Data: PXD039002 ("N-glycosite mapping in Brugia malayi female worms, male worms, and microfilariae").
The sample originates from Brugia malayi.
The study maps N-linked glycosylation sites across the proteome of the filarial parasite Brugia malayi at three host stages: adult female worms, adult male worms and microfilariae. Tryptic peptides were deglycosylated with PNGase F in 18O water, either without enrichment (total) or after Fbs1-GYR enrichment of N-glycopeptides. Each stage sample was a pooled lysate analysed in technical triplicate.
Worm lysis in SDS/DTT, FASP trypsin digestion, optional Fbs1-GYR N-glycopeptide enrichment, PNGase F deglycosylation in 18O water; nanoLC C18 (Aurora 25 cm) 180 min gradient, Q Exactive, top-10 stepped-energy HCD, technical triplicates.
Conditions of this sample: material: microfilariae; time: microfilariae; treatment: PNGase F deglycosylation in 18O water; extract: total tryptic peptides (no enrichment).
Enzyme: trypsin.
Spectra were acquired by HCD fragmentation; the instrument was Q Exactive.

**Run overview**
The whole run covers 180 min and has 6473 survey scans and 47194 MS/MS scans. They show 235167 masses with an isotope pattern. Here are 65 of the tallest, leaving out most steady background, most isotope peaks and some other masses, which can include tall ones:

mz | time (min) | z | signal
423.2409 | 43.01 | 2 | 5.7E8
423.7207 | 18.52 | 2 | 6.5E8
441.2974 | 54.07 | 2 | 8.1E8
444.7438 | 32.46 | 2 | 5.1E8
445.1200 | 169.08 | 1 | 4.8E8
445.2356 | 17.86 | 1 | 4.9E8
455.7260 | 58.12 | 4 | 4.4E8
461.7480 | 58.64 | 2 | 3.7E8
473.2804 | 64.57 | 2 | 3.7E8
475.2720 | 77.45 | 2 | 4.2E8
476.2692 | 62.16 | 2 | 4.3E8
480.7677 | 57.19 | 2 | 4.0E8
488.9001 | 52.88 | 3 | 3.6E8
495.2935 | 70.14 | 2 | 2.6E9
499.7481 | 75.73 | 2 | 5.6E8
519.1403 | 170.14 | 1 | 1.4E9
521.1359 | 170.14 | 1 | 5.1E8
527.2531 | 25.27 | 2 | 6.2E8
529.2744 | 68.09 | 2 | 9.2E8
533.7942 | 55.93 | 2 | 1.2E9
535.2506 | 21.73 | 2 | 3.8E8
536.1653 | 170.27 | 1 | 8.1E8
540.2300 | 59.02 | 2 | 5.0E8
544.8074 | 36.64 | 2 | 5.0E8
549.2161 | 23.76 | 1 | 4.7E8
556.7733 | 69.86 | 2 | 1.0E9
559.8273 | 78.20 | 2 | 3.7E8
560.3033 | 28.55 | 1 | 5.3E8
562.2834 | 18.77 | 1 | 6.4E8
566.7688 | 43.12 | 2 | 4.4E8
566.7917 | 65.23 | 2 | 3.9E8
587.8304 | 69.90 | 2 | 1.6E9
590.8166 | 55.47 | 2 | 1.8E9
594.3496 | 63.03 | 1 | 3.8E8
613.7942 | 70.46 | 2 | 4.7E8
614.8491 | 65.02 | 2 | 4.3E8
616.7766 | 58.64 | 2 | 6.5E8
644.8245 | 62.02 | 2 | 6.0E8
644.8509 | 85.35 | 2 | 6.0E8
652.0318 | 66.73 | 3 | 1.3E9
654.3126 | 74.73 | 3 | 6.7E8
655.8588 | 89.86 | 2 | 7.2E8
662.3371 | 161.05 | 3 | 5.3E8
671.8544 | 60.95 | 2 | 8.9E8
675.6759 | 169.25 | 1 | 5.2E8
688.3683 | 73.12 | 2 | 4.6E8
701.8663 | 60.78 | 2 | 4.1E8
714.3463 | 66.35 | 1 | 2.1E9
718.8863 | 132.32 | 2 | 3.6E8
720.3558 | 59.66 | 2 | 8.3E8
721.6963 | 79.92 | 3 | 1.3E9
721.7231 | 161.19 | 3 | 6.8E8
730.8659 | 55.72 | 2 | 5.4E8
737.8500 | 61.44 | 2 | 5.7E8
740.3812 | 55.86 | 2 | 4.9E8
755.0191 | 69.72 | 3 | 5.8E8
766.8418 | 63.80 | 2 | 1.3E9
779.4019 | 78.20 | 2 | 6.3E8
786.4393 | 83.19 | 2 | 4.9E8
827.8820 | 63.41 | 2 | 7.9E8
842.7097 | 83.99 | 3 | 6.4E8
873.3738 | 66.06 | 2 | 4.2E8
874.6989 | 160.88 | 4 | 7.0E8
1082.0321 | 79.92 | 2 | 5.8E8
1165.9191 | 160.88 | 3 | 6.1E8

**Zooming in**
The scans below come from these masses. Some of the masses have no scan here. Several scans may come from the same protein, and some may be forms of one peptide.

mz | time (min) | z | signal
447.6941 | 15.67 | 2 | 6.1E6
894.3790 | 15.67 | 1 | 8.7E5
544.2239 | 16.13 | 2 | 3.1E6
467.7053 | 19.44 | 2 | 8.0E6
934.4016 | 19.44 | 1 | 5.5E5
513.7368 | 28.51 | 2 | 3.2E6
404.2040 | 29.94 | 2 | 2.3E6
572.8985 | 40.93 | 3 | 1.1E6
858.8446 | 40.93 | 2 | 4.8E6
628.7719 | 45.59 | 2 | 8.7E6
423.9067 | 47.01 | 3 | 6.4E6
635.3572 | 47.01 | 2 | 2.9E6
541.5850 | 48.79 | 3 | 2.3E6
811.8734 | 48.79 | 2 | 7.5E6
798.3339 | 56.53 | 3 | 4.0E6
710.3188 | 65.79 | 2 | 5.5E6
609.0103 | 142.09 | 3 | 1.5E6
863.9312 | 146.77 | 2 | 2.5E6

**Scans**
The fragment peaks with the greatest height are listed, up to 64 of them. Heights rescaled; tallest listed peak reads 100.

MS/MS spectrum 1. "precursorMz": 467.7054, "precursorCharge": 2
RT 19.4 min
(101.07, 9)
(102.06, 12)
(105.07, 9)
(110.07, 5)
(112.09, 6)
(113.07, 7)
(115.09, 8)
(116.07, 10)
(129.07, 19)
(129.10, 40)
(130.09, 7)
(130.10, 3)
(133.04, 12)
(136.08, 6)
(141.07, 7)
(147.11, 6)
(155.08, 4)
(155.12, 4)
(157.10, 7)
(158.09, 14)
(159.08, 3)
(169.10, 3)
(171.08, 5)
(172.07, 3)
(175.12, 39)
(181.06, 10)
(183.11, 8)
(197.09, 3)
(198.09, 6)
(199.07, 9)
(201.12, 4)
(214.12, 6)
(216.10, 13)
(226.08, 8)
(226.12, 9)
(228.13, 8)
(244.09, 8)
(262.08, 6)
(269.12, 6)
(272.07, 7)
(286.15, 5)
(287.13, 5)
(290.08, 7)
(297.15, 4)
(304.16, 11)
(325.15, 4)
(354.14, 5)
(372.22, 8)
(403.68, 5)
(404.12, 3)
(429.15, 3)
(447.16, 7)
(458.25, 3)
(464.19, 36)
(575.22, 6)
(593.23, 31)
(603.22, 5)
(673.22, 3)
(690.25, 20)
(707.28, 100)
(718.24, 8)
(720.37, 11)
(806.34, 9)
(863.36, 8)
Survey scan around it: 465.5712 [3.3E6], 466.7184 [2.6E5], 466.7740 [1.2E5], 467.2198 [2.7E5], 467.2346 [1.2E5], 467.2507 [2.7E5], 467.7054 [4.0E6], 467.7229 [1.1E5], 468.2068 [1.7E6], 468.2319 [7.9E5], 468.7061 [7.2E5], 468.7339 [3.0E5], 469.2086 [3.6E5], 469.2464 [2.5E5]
Candidates, best first: {"AGVNEC(cam)ER": "99%"}
From: EGF-like domain containing protein (Bma-mup-4, A0A4E9F8X6)
Peak identities:
175.12 y1
304.16 y2
464.19 y3
593.23 y4
707.28 y5
354.14 y5^2
806.34 y6
403.68 y6^2
863.36 y7
129.07 b2
228.13 b3
158.09 y1-NH3
286.15 y2-H2O
287.13 y2-NH3
447.16 y3-NH3
575.22 y4-H2O
690.25 y5-NH3
325.15 b4-NH3
101.07 a2
129.10 int GV-CO
157.10 int GV
214.12 int VN
216.10 int NE-CO
226.08 int NE-H2O
244.09 int NE
262.08 int EC(cam)-CO
272.07 int EC(cam)-H2O
290.08 int EC(cam)
404.12 int NEC(cam)
102.06 imm(E)
112.09 imm(R-NH3)
133.04 imm(C(cam))

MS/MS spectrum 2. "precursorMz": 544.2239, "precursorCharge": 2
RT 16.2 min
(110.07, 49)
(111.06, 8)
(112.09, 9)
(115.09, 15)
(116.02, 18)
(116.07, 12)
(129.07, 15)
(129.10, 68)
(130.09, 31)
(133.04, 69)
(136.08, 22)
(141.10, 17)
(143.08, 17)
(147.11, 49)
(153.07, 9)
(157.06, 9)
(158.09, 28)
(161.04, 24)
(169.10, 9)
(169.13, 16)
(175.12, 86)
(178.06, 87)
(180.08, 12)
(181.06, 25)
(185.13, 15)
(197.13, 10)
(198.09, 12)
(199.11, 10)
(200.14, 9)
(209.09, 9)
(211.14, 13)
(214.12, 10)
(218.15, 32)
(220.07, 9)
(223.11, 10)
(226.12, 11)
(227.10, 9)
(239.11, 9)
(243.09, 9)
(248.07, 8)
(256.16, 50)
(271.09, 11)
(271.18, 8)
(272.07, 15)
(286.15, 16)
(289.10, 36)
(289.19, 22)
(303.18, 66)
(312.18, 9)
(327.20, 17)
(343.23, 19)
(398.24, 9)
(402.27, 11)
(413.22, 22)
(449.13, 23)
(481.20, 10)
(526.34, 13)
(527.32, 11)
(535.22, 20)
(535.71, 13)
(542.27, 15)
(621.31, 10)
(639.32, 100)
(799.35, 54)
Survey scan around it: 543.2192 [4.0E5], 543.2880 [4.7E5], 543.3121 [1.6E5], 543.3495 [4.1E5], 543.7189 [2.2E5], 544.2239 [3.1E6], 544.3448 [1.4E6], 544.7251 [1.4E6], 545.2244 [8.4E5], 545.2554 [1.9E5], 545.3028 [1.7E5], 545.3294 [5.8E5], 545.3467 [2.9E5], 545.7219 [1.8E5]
Candidates, best first: {"C(cam)QC(cam)PETHR": "99%"}
From: EGF-like domain containing protein (Bma-mup-4, A0A4E9F8X6)
Peak identities:
175.12 y1
312.18 y2
413.22 y3
542.27 y4
639.32 y5
799.35 y6
289.10 b2
449.13 b3
158.09 y1-NH3
621.31 y5-H2O
271.09 b2-H2O
272.07 b2-NH3
133.04 a1
535.22 parent-H2O^2
535.71 parent-NH3^2
110.07 imm(H)
112.09 imm(R-NH3)

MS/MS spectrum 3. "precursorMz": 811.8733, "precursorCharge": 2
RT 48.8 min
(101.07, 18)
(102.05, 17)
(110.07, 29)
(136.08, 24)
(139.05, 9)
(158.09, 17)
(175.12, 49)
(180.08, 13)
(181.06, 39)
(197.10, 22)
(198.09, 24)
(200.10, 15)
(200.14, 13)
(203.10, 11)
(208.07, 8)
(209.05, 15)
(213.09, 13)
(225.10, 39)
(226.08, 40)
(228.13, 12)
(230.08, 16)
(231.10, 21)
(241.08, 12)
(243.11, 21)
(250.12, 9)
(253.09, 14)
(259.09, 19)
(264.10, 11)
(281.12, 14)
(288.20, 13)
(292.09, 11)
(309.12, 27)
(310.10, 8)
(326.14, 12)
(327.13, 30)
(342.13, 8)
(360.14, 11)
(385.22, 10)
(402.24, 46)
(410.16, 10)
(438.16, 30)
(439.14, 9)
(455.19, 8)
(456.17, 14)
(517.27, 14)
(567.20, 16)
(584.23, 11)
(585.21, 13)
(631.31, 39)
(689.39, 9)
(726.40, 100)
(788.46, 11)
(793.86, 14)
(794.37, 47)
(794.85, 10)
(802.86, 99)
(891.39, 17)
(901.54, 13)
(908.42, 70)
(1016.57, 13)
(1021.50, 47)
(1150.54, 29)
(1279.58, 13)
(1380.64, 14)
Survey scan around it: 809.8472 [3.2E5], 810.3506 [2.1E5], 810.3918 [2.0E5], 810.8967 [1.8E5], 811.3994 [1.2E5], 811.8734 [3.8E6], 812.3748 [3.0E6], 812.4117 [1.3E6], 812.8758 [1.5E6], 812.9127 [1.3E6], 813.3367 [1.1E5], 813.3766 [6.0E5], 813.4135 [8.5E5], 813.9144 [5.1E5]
Candidates, best first: {"QNTEELNYNDNLR": "99%"}
From: EGF-like domain containing protein (Bma-mup-4, A0A4E9F8X6)
Peak identities:
175.12 y1
288.20 y2
402.24 y3
517.27 y4
631.31 y5
794.37 y6
908.42 y7
1021.50 y8
1150.54 y9
1279.58 y10
1380.64 y11
243.11 b2
158.09 y1-NH3
385.22 y3-NH3
891.39 y7-NH3
225.10 b2-H2O
226.08 b2-NH3
326.14 b3-H2O
327.13 b3-NH3
455.19 b4-H2O
456.17 b4-NH3
584.23 b5-H2O
585.21 b5-NH3
101.07 a1
802.86 parent-H2O^2
200.14 int LN-CO
203.10 int TE-CO
213.09 int TE-H2O
228.13 int LN
230.08 int ND
231.10 int TE
241.08 int EE-H2O
259.09 int EE
342.13 int TEE-H2O
360.14 int TEE
102.05 imm(E)
136.08 imm(Y)

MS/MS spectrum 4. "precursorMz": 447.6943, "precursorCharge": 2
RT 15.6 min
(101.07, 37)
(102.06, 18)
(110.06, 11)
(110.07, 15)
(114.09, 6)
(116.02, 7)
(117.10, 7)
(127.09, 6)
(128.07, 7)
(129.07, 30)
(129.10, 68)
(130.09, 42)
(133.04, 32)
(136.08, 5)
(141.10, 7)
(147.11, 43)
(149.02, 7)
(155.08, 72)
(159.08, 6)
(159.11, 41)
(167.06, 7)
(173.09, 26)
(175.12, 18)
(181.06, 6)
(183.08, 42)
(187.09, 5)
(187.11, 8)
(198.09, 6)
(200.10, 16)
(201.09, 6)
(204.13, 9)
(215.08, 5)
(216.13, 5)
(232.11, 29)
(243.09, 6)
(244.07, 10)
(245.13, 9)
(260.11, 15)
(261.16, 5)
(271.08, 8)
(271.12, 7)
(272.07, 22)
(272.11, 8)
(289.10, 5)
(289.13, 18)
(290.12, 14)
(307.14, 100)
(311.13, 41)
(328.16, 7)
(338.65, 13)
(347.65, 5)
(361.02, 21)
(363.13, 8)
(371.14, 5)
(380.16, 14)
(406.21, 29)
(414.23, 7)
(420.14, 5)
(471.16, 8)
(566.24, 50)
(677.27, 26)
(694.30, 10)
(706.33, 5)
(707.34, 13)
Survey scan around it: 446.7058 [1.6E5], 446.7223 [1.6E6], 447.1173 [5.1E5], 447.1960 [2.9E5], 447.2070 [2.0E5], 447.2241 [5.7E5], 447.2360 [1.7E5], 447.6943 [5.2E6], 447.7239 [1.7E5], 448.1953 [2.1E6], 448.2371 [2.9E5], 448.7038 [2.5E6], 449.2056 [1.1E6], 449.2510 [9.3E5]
Candidates, best first: {"EAQC(cam)VC(cam)K": "98%"}
From: EGF-like domain containing protein (Bma-mup-4, A0A4E9F8X6)
Peak identities:
147.11 y1
307.14 y2
406.21 y3
566.24 y4
694.30 y5
347.65 y5^2
201.09 b2
129.10 y1-H2O
130.09 y1-NH3
289.13 y2-H2O
290.12 y2-NH3
677.27 y5-NH3
183.08 b2-H2O
311.13 b3-H2O
471.16 b4-H2O
102.06 a1
173.09 a2
200.10 int AQ
232.11 int C(cam)V-CO
260.11 int C(cam)V
289.10 int QC(cam)
420.14 int C(cam)VC(cam)
101.07 imm(Q)
133.04 imm(C(cam))

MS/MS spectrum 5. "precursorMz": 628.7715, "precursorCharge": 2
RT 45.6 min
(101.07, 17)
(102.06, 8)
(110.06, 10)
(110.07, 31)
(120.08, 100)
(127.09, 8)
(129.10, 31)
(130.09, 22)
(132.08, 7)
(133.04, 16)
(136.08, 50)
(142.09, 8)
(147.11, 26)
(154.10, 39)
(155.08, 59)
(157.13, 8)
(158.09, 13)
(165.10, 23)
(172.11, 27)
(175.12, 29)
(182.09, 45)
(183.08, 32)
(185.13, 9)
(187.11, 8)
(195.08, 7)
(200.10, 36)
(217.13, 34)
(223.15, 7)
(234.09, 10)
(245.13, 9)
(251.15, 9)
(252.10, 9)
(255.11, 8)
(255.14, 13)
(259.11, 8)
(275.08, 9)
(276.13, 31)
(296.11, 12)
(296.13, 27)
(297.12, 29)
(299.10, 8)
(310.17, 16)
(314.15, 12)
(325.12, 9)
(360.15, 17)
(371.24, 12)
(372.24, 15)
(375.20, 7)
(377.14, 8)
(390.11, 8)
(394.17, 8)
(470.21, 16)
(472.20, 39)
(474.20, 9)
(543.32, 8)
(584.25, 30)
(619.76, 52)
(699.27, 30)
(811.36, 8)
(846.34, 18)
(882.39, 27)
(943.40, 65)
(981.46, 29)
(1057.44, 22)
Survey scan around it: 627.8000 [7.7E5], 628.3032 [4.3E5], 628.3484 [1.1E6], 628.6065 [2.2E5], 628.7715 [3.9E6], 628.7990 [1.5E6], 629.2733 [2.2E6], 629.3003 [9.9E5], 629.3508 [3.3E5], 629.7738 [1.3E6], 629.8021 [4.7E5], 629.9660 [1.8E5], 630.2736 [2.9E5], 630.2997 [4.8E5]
Candidates, best first: {"QANPFDNC(cam)YK": "99%"}
From: EGF-like domain containing protein (Bma-mup-4, A0A4E9F8X6)
Peak identities:
147.11 y1
310.17 y2
470.21 y3
584.25 y4
699.27 y5
846.34 y6
943.40 y7
472.20 y7^2
1057.44 y8
200.10 b2
314.15 b3
129.10 y1-H2O
130.09 y1-NH3
182.09 b2-H2O
183.08 b2-NH3
296.13 b3-H2O
297.12 b3-NH3
394.17 b4-NH3
101.07 a1
172.11 a2
619.76 parent-H2O^2
217.13 int PF-CO
245.13 int PF
275.08 int NC(cam)
360.15 int PFD
377.14 int FDN
390.11 int DNC(cam)
474.20 int NPFD
120.08 imm(F)
133.04 imm(C(cam))
136.08 imm(Y)

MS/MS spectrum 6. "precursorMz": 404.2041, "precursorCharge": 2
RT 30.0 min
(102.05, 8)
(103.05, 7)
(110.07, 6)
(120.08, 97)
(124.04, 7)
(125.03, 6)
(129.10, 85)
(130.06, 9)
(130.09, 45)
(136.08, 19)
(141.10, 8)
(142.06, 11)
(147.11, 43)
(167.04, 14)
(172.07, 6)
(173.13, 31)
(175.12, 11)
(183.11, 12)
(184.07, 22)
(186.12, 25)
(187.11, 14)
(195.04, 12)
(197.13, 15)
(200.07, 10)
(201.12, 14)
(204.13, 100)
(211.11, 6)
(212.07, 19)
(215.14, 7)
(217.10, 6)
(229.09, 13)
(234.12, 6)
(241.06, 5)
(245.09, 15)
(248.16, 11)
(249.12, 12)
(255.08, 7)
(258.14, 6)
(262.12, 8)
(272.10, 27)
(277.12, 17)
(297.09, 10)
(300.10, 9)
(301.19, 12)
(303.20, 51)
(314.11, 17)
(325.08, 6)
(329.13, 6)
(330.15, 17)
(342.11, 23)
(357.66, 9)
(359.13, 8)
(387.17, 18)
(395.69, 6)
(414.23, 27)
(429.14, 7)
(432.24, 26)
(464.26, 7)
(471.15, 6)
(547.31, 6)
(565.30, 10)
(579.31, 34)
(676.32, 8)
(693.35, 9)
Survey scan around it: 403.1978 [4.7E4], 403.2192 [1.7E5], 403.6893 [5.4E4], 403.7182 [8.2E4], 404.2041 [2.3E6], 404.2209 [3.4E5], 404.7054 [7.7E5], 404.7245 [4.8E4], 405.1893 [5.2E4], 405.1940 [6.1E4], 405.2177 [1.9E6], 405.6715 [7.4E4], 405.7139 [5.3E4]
Candidates, best first: {"NNFEVGK": "99%"}
From: EGF-like domain containing protein (Bma-mup-4, A0A4E9F8X6)
Peak identities:
147.11 y1
204.13 y2
303.20 y3
432.24 y4
579.31 y5
693.35 y6
229.09 b2
129.10 y1-H2O
130.09 y1-NH3
186.12 y2-H2O
187.11 y2-NH3
414.23 y4-H2O
676.32 y6-NH3
212.07 b2-NH3
359.13 b3-NH3
395.69 parent-NH3^2
234.12 int NF-CO
249.12 int FE-CO
262.12 int NF
277.12 int FE
102.05 imm(E)
120.08 imm(F)

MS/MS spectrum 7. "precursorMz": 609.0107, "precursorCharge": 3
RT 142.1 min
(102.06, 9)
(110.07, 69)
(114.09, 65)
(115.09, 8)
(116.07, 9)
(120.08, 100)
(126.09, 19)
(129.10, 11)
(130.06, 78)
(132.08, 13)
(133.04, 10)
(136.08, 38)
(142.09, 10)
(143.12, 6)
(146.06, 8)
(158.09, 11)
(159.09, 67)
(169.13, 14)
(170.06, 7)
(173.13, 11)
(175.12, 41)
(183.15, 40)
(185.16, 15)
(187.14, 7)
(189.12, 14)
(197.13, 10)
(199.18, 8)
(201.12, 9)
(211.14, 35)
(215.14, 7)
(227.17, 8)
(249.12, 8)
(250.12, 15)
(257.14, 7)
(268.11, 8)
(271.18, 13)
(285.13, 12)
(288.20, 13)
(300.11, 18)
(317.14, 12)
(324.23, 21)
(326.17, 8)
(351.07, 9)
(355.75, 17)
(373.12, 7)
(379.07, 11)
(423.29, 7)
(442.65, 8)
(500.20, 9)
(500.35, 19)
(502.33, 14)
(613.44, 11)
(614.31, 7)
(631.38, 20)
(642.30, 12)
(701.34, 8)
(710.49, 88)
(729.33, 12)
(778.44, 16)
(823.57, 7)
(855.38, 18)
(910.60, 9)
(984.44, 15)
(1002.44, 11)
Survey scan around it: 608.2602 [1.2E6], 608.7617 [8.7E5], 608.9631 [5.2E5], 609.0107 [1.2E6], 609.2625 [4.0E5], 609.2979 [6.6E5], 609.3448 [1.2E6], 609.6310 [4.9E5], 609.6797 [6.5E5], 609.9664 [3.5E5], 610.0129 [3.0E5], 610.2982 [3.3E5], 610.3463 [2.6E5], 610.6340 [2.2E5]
Candidates, best first: {"C(cam)RPVESWSLPLLVIR": "99%"}
From: EGF-like domain containing protein (Bma-mup-4, A0A4E9F8X6)
Peak identities:
175.12 y1
288.20 y2
500.35 y4
613.44 y5
710.49 y6
355.75 y6^2
823.57 y7
910.60 y8
317.14 b2
642.30 b5
729.33 b6
1002.44 b8
158.09 y1-NH3
271.18 y2-NH3
300.11 b2-NH3
984.44 b8-H2O
133.04 a1
614.31 a5
701.34 a6
324.23 int LPL
326.17 int PVE
423.29 int PLLV
102.06 imm(E)
159.09 imm(W)

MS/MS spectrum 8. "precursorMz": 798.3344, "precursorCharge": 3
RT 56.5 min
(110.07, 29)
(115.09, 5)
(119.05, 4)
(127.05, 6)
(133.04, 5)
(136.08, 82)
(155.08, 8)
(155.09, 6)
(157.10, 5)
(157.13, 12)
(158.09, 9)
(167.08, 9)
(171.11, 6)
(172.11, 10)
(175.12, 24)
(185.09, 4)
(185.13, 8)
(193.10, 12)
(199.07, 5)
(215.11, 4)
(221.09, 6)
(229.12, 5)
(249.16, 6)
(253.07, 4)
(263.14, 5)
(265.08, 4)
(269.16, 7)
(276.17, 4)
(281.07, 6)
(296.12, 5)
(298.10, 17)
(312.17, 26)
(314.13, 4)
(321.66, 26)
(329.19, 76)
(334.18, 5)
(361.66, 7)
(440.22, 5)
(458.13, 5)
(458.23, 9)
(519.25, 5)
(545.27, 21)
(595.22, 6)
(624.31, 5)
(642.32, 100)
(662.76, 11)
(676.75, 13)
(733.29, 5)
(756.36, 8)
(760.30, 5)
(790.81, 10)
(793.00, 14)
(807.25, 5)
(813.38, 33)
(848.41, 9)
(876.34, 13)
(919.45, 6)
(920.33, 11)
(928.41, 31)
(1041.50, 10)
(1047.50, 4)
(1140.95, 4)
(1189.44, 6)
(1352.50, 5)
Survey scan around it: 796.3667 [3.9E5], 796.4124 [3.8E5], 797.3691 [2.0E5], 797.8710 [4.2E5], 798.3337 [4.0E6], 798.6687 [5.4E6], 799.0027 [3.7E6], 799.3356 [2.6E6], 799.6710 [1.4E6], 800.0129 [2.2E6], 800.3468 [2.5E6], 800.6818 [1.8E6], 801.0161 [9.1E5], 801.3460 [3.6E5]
Candidates, best first: {"IGYEC(cam)HC(cam)PN(deam)GYLDGNPSEPGR": "95%"}
From: EGF-like domain containing protein (Bma-mup-4, A0A4E9F8X6)
Peak identities:
175.12 y1
329.19 y3
458.23 y4
545.27 y5
642.32 y6
321.66 y6^2
756.36 y7
813.38 y8
928.41 y9
1041.50 y10
171.11 b2
334.18 b3
760.30 b6
920.33 b7
1189.44 b10
595.22 b10^2
1352.50 b11
676.75 b11^2
733.29 b12^2
790.81 b13^2
876.34 b15^2
158.09 y1-NH3
215.11 y2-NH3
312.17 y3-NH3
440.22 y4-H2O
624.31 y6-H2O
155.08 int PG
157.10 int PS-CO
167.08 int PS-H2O
185.09 int PS
193.10 int GY-CO
221.09 int GY
229.12 int LD
296.12 int PSE-H2O
298.10 int C(cam)H
314.13 int PSE
458.13 int C(cam)HC(cam)
110.07 imm(H)
133.04 imm(C(cam))
136.08 imm(Y)

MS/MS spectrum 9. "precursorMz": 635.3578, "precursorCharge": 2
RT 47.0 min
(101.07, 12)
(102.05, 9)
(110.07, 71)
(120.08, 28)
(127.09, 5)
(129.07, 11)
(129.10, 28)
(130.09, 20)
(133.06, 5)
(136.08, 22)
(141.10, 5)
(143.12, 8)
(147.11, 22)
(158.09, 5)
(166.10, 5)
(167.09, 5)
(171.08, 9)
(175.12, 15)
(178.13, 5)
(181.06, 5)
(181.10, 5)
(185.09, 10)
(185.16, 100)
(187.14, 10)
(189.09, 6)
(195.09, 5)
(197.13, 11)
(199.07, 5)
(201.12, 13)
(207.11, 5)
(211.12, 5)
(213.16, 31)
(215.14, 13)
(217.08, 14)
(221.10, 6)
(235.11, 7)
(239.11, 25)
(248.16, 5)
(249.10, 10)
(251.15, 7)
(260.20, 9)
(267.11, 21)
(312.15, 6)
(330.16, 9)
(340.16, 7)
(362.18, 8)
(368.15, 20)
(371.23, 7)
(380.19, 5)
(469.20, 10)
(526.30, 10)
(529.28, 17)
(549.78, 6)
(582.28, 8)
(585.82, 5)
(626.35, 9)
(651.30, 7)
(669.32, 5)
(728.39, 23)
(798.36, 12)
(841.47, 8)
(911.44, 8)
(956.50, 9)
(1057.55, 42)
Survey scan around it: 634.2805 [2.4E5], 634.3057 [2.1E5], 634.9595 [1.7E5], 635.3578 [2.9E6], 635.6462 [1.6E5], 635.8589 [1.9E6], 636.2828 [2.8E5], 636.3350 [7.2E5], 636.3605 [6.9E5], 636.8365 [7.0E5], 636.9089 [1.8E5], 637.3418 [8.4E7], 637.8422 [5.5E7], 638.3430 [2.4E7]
Candidates, best first: {"VITDITTHEIK": "99%"}
From: EGF-like domain containing protein (Bma-mup-4, A0A4E9F8X6)
Peak identities:
147.11 y1
260.20 y2
526.30 y4
728.39 y6
841.47 y7
956.50 y8
1057.55 y9
529.28 y9^2
585.82 y10^2
213.16 b2
129.10 y1-H2O
130.09 y1-NH3
371.23 y3-H2O
185.16 a2
626.35 parent-H2O^2
187.14 int IT-CO
189.09 int TD-CO
197.13 int IT-H2O
199.07 int TD-H2O
211.12 int TH-CO
215.14 int IT
217.08 int TD
221.10 int TH-H2O
239.11 int TH
249.10 int HE-H2O
267.11 int HE
312.15 int ITD-H2O
330.16 int ITD
340.16 int TTH
362.18 int HEI-H2O
368.15 int THE
380.19 int HEI
469.20 int TTHE
102.05 imm(E)
110.07 imm(H)

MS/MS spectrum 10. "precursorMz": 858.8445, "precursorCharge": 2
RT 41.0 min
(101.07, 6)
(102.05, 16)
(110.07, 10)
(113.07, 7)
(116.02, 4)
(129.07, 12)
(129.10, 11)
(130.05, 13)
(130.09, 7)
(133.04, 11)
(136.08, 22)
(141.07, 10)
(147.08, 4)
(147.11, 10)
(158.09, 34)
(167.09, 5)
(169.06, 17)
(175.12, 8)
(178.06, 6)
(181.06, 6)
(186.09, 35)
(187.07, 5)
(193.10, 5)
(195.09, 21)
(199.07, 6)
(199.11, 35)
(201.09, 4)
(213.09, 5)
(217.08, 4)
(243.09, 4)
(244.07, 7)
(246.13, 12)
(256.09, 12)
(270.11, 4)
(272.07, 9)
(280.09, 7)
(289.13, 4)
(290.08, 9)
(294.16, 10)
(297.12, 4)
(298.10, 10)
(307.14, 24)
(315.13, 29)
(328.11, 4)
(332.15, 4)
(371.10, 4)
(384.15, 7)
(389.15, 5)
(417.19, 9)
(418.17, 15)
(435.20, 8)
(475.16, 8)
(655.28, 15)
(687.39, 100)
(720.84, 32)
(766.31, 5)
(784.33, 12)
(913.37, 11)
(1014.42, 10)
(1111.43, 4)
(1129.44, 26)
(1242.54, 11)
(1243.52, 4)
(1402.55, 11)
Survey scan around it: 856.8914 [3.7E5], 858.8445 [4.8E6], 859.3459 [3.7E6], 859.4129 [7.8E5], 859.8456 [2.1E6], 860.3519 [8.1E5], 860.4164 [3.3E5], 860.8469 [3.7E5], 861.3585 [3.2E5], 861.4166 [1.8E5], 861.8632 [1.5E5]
Candidates, best first: {"NAEC(cam)IDTEEGYQC(cam)K": "99%"}
From: EGF-like domain containing protein (Bma-mup-4, A0A4E9F8X6)
Peak identities:
147.11 y1
307.14 y2
435.20 y3
655.28 y5
784.33 y6
913.37 y7
1014.42 y8
1129.44 y9
1402.55 y11
766.31 y12^2
186.09 b2
315.13 b3
475.16 b4
129.10 y1-H2O
130.09 y1-NH3
289.13 y2-H2O
417.19 y3-H2O
418.17 y3-NH3
1111.43 y9-H2O
169.06 b2-NH3
297.12 b3-H2O
298.10 b3-NH3
158.09 a2
187.07 int EG
199.07 int DT-H2O
201.09 int AE
217.08 int DT
272.07 int EC(cam)-H2O
290.08 int EC(cam)
389.15 int C(cam)ID
101.07 imm(Q)
102.05 imm(E)
133.04 imm(C(cam))
136.08 imm(Y)

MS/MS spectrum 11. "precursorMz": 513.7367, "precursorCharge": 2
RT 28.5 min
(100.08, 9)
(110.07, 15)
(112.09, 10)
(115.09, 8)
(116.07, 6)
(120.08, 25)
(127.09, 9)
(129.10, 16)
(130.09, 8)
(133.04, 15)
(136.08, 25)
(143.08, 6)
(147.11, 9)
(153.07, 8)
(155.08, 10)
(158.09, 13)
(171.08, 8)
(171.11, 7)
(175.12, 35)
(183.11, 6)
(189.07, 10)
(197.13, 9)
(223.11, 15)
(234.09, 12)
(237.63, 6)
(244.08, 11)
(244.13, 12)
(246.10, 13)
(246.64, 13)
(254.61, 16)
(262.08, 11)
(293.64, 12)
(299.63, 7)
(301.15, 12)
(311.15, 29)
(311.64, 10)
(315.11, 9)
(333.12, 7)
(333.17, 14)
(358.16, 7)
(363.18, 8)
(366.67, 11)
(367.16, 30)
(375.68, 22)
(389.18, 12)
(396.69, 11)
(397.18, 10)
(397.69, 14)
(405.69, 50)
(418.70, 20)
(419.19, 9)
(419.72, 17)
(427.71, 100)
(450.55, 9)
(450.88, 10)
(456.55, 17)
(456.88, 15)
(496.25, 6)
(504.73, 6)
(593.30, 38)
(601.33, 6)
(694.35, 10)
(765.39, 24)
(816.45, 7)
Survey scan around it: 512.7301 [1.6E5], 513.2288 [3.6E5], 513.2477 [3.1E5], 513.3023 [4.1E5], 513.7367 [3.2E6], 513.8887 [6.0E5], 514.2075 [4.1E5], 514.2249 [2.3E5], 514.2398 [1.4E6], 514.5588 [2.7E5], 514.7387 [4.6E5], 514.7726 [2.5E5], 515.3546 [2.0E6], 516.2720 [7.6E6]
Candidates, best first: {"C(cam)TATPTGYR": "99%"}
From: EGF-like domain containing protein (Bma-mup-4, A0A4E9F8X6)
Peak identities:
175.12 y1
496.25 y4
593.30 y5
694.35 y6
765.39 y7
262.08 b2
333.12 b3
158.09 y1-NH3
244.08 b2-H2O
315.11 b3-H2O
133.04 a1
234.09 a2
504.73 parent-H2O^2
419.19 int PTGY
112.09 imm(R-NH3)
136.08 imm(Y)

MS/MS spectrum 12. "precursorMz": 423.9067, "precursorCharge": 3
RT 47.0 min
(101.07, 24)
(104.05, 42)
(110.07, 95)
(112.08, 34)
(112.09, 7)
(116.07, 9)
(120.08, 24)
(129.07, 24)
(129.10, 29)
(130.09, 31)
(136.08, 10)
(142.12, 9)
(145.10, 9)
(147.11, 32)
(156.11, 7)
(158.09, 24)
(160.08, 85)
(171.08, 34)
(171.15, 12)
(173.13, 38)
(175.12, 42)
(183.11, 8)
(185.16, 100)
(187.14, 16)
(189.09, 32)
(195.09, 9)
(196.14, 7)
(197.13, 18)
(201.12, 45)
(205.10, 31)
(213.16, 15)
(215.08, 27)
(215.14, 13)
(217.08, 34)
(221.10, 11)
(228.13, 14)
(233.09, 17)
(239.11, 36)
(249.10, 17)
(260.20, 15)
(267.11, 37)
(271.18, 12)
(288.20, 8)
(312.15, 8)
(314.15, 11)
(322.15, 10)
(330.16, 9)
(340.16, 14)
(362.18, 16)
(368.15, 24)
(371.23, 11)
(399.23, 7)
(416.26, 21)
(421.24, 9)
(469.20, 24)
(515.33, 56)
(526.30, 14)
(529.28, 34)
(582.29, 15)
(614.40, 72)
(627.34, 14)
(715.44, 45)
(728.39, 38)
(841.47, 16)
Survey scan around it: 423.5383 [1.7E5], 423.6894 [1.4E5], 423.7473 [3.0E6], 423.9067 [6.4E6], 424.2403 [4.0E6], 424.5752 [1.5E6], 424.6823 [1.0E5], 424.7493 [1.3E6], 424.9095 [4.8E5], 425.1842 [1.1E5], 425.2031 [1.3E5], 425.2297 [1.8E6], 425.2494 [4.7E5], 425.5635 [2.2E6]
Same neutral mass as scan 9, at another charge and at about the same time. The peaks in common include that scan's b2, y1, y2, y4, y6, y7 and y9^2.
Candidates, best first: {"VITDITTHEIK": "99%"}
From: EGF-like domain containing protein (Bma-mup-4, A0A4E9F8X6)
Peak identities:
147.11 y1
260.20 y2
526.30 y4
627.34 y5
728.39 y6
841.47 y7
421.24 y7^2
529.28 y9^2
213.16 b2
129.10 y1-H2O
130.09 y1-NH3
371.23 y3-H2O
185.16 a2
312.15 int ITD-H2O
322.15 int TTH-H2O
330.16 int ITD
340.16 int TTH
368.15 int THE
469.20 int TTHE
110.07 imm(H)

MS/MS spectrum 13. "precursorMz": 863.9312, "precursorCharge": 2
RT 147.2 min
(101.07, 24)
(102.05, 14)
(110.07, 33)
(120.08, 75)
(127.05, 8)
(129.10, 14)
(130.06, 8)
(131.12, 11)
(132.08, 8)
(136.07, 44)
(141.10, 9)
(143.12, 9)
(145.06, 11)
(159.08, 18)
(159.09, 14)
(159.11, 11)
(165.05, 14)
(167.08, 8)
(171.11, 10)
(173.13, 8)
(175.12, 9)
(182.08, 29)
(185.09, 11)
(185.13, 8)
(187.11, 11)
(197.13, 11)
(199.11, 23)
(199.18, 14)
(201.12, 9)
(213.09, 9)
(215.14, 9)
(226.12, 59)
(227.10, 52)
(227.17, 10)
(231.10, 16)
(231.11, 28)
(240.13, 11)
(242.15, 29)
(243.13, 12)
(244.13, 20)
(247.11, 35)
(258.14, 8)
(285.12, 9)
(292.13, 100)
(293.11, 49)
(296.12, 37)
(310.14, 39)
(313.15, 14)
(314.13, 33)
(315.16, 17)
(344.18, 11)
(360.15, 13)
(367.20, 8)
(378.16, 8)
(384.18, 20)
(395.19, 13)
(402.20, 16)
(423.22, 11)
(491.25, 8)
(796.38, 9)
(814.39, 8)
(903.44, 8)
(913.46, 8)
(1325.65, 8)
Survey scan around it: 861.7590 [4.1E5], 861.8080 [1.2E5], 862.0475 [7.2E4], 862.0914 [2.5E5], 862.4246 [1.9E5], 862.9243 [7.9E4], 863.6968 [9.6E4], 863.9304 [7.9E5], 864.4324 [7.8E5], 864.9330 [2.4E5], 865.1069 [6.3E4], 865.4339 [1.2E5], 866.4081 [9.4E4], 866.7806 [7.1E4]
Candidates, best first: {"GSVASPESVFTELLQY": "99%"}
From: EGF-like domain containing protein (Bma-mup-4, A0A4E9F8X6)
Peak identities:
182.08 y1
310.14 y2
423.22 y3
913.46 y7
1325.65 y11
145.06 b2
244.13 b3
315.16 b4
402.20 b5
814.39 b9
292.13 y2-H2O
293.11 y2-NH3
127.05 b2-H2O
226.12 b3-H2O
384.18 b5-H2O
796.38 b9-H2O
240.13 int SVA-H2O
258.14 int SVA
296.12 int SPE-H2O
314.13 int SPE
344.18 int TEL
360.15 int FTE-H2O
378.16 int FTE
491.25 int FTEL
101.07 imm(Q)
102.05 imm(E)
120.08 imm(F)
136.07 imm(Y)

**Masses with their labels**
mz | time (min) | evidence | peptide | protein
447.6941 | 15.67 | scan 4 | EAQC(cam)VC(cam)K | Bma-mup-4
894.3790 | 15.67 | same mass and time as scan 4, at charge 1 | EAQC(cam)VC(cam)K | Bma-mup-4
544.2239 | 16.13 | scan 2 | C(cam)QC(cam)PETHR | Bma-mup-4
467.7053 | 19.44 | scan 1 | AGVNEC(cam)ER | Bma-mup-4
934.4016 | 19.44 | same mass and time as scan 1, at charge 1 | AGVNEC(cam)ER | Bma-mup-4
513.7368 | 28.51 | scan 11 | C(cam)TATPTGYR | Bma-mup-4
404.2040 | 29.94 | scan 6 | NNFEVGK | Bma-mup-4
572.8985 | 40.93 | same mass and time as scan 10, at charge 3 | NAEC(cam)IDTEEGYQC(cam)K | Bma-mup-4
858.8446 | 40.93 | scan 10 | NAEC(cam)IDTEEGYQC(cam)K | Bma-mup-4
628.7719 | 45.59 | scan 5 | QANPFDNC(cam)YK | Bma-mup-4
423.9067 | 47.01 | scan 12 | VITDITTHEIK | Bma-mup-4
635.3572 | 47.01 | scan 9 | VITDITTHEIK | Bma-mup-4
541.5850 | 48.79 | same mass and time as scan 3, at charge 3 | QNTEELNYNDNLR | Bma-mup-4
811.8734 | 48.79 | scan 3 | QNTEELNYNDNLR | Bma-mup-4
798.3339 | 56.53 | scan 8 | IGYEC(cam)HC(cam)PN(deam)GYLDGNPSEPGR | Bma-mup-4
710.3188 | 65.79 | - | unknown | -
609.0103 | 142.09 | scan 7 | C(cam)RPVESWSLPLLVIR | Bma-mup-4
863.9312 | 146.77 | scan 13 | GSVASPESVFTELLQY | Bma-mup-4

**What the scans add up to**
- Scans 1, 2, 3, 4, 5, 6, 7, 8, 9, 10, 11, 12 and 13: 12 peptides of EGF-like domain containing protein (Bma-mup-4, A0A4E9F8X6). These scans cover residues 1227-1240, 1298-1325, 1389-1404, 1409-1415, 1424-1433, 1442-1458, 1473-1480, 1544-1550, 1600-1620 and 1765-1775 of its 1920 residues.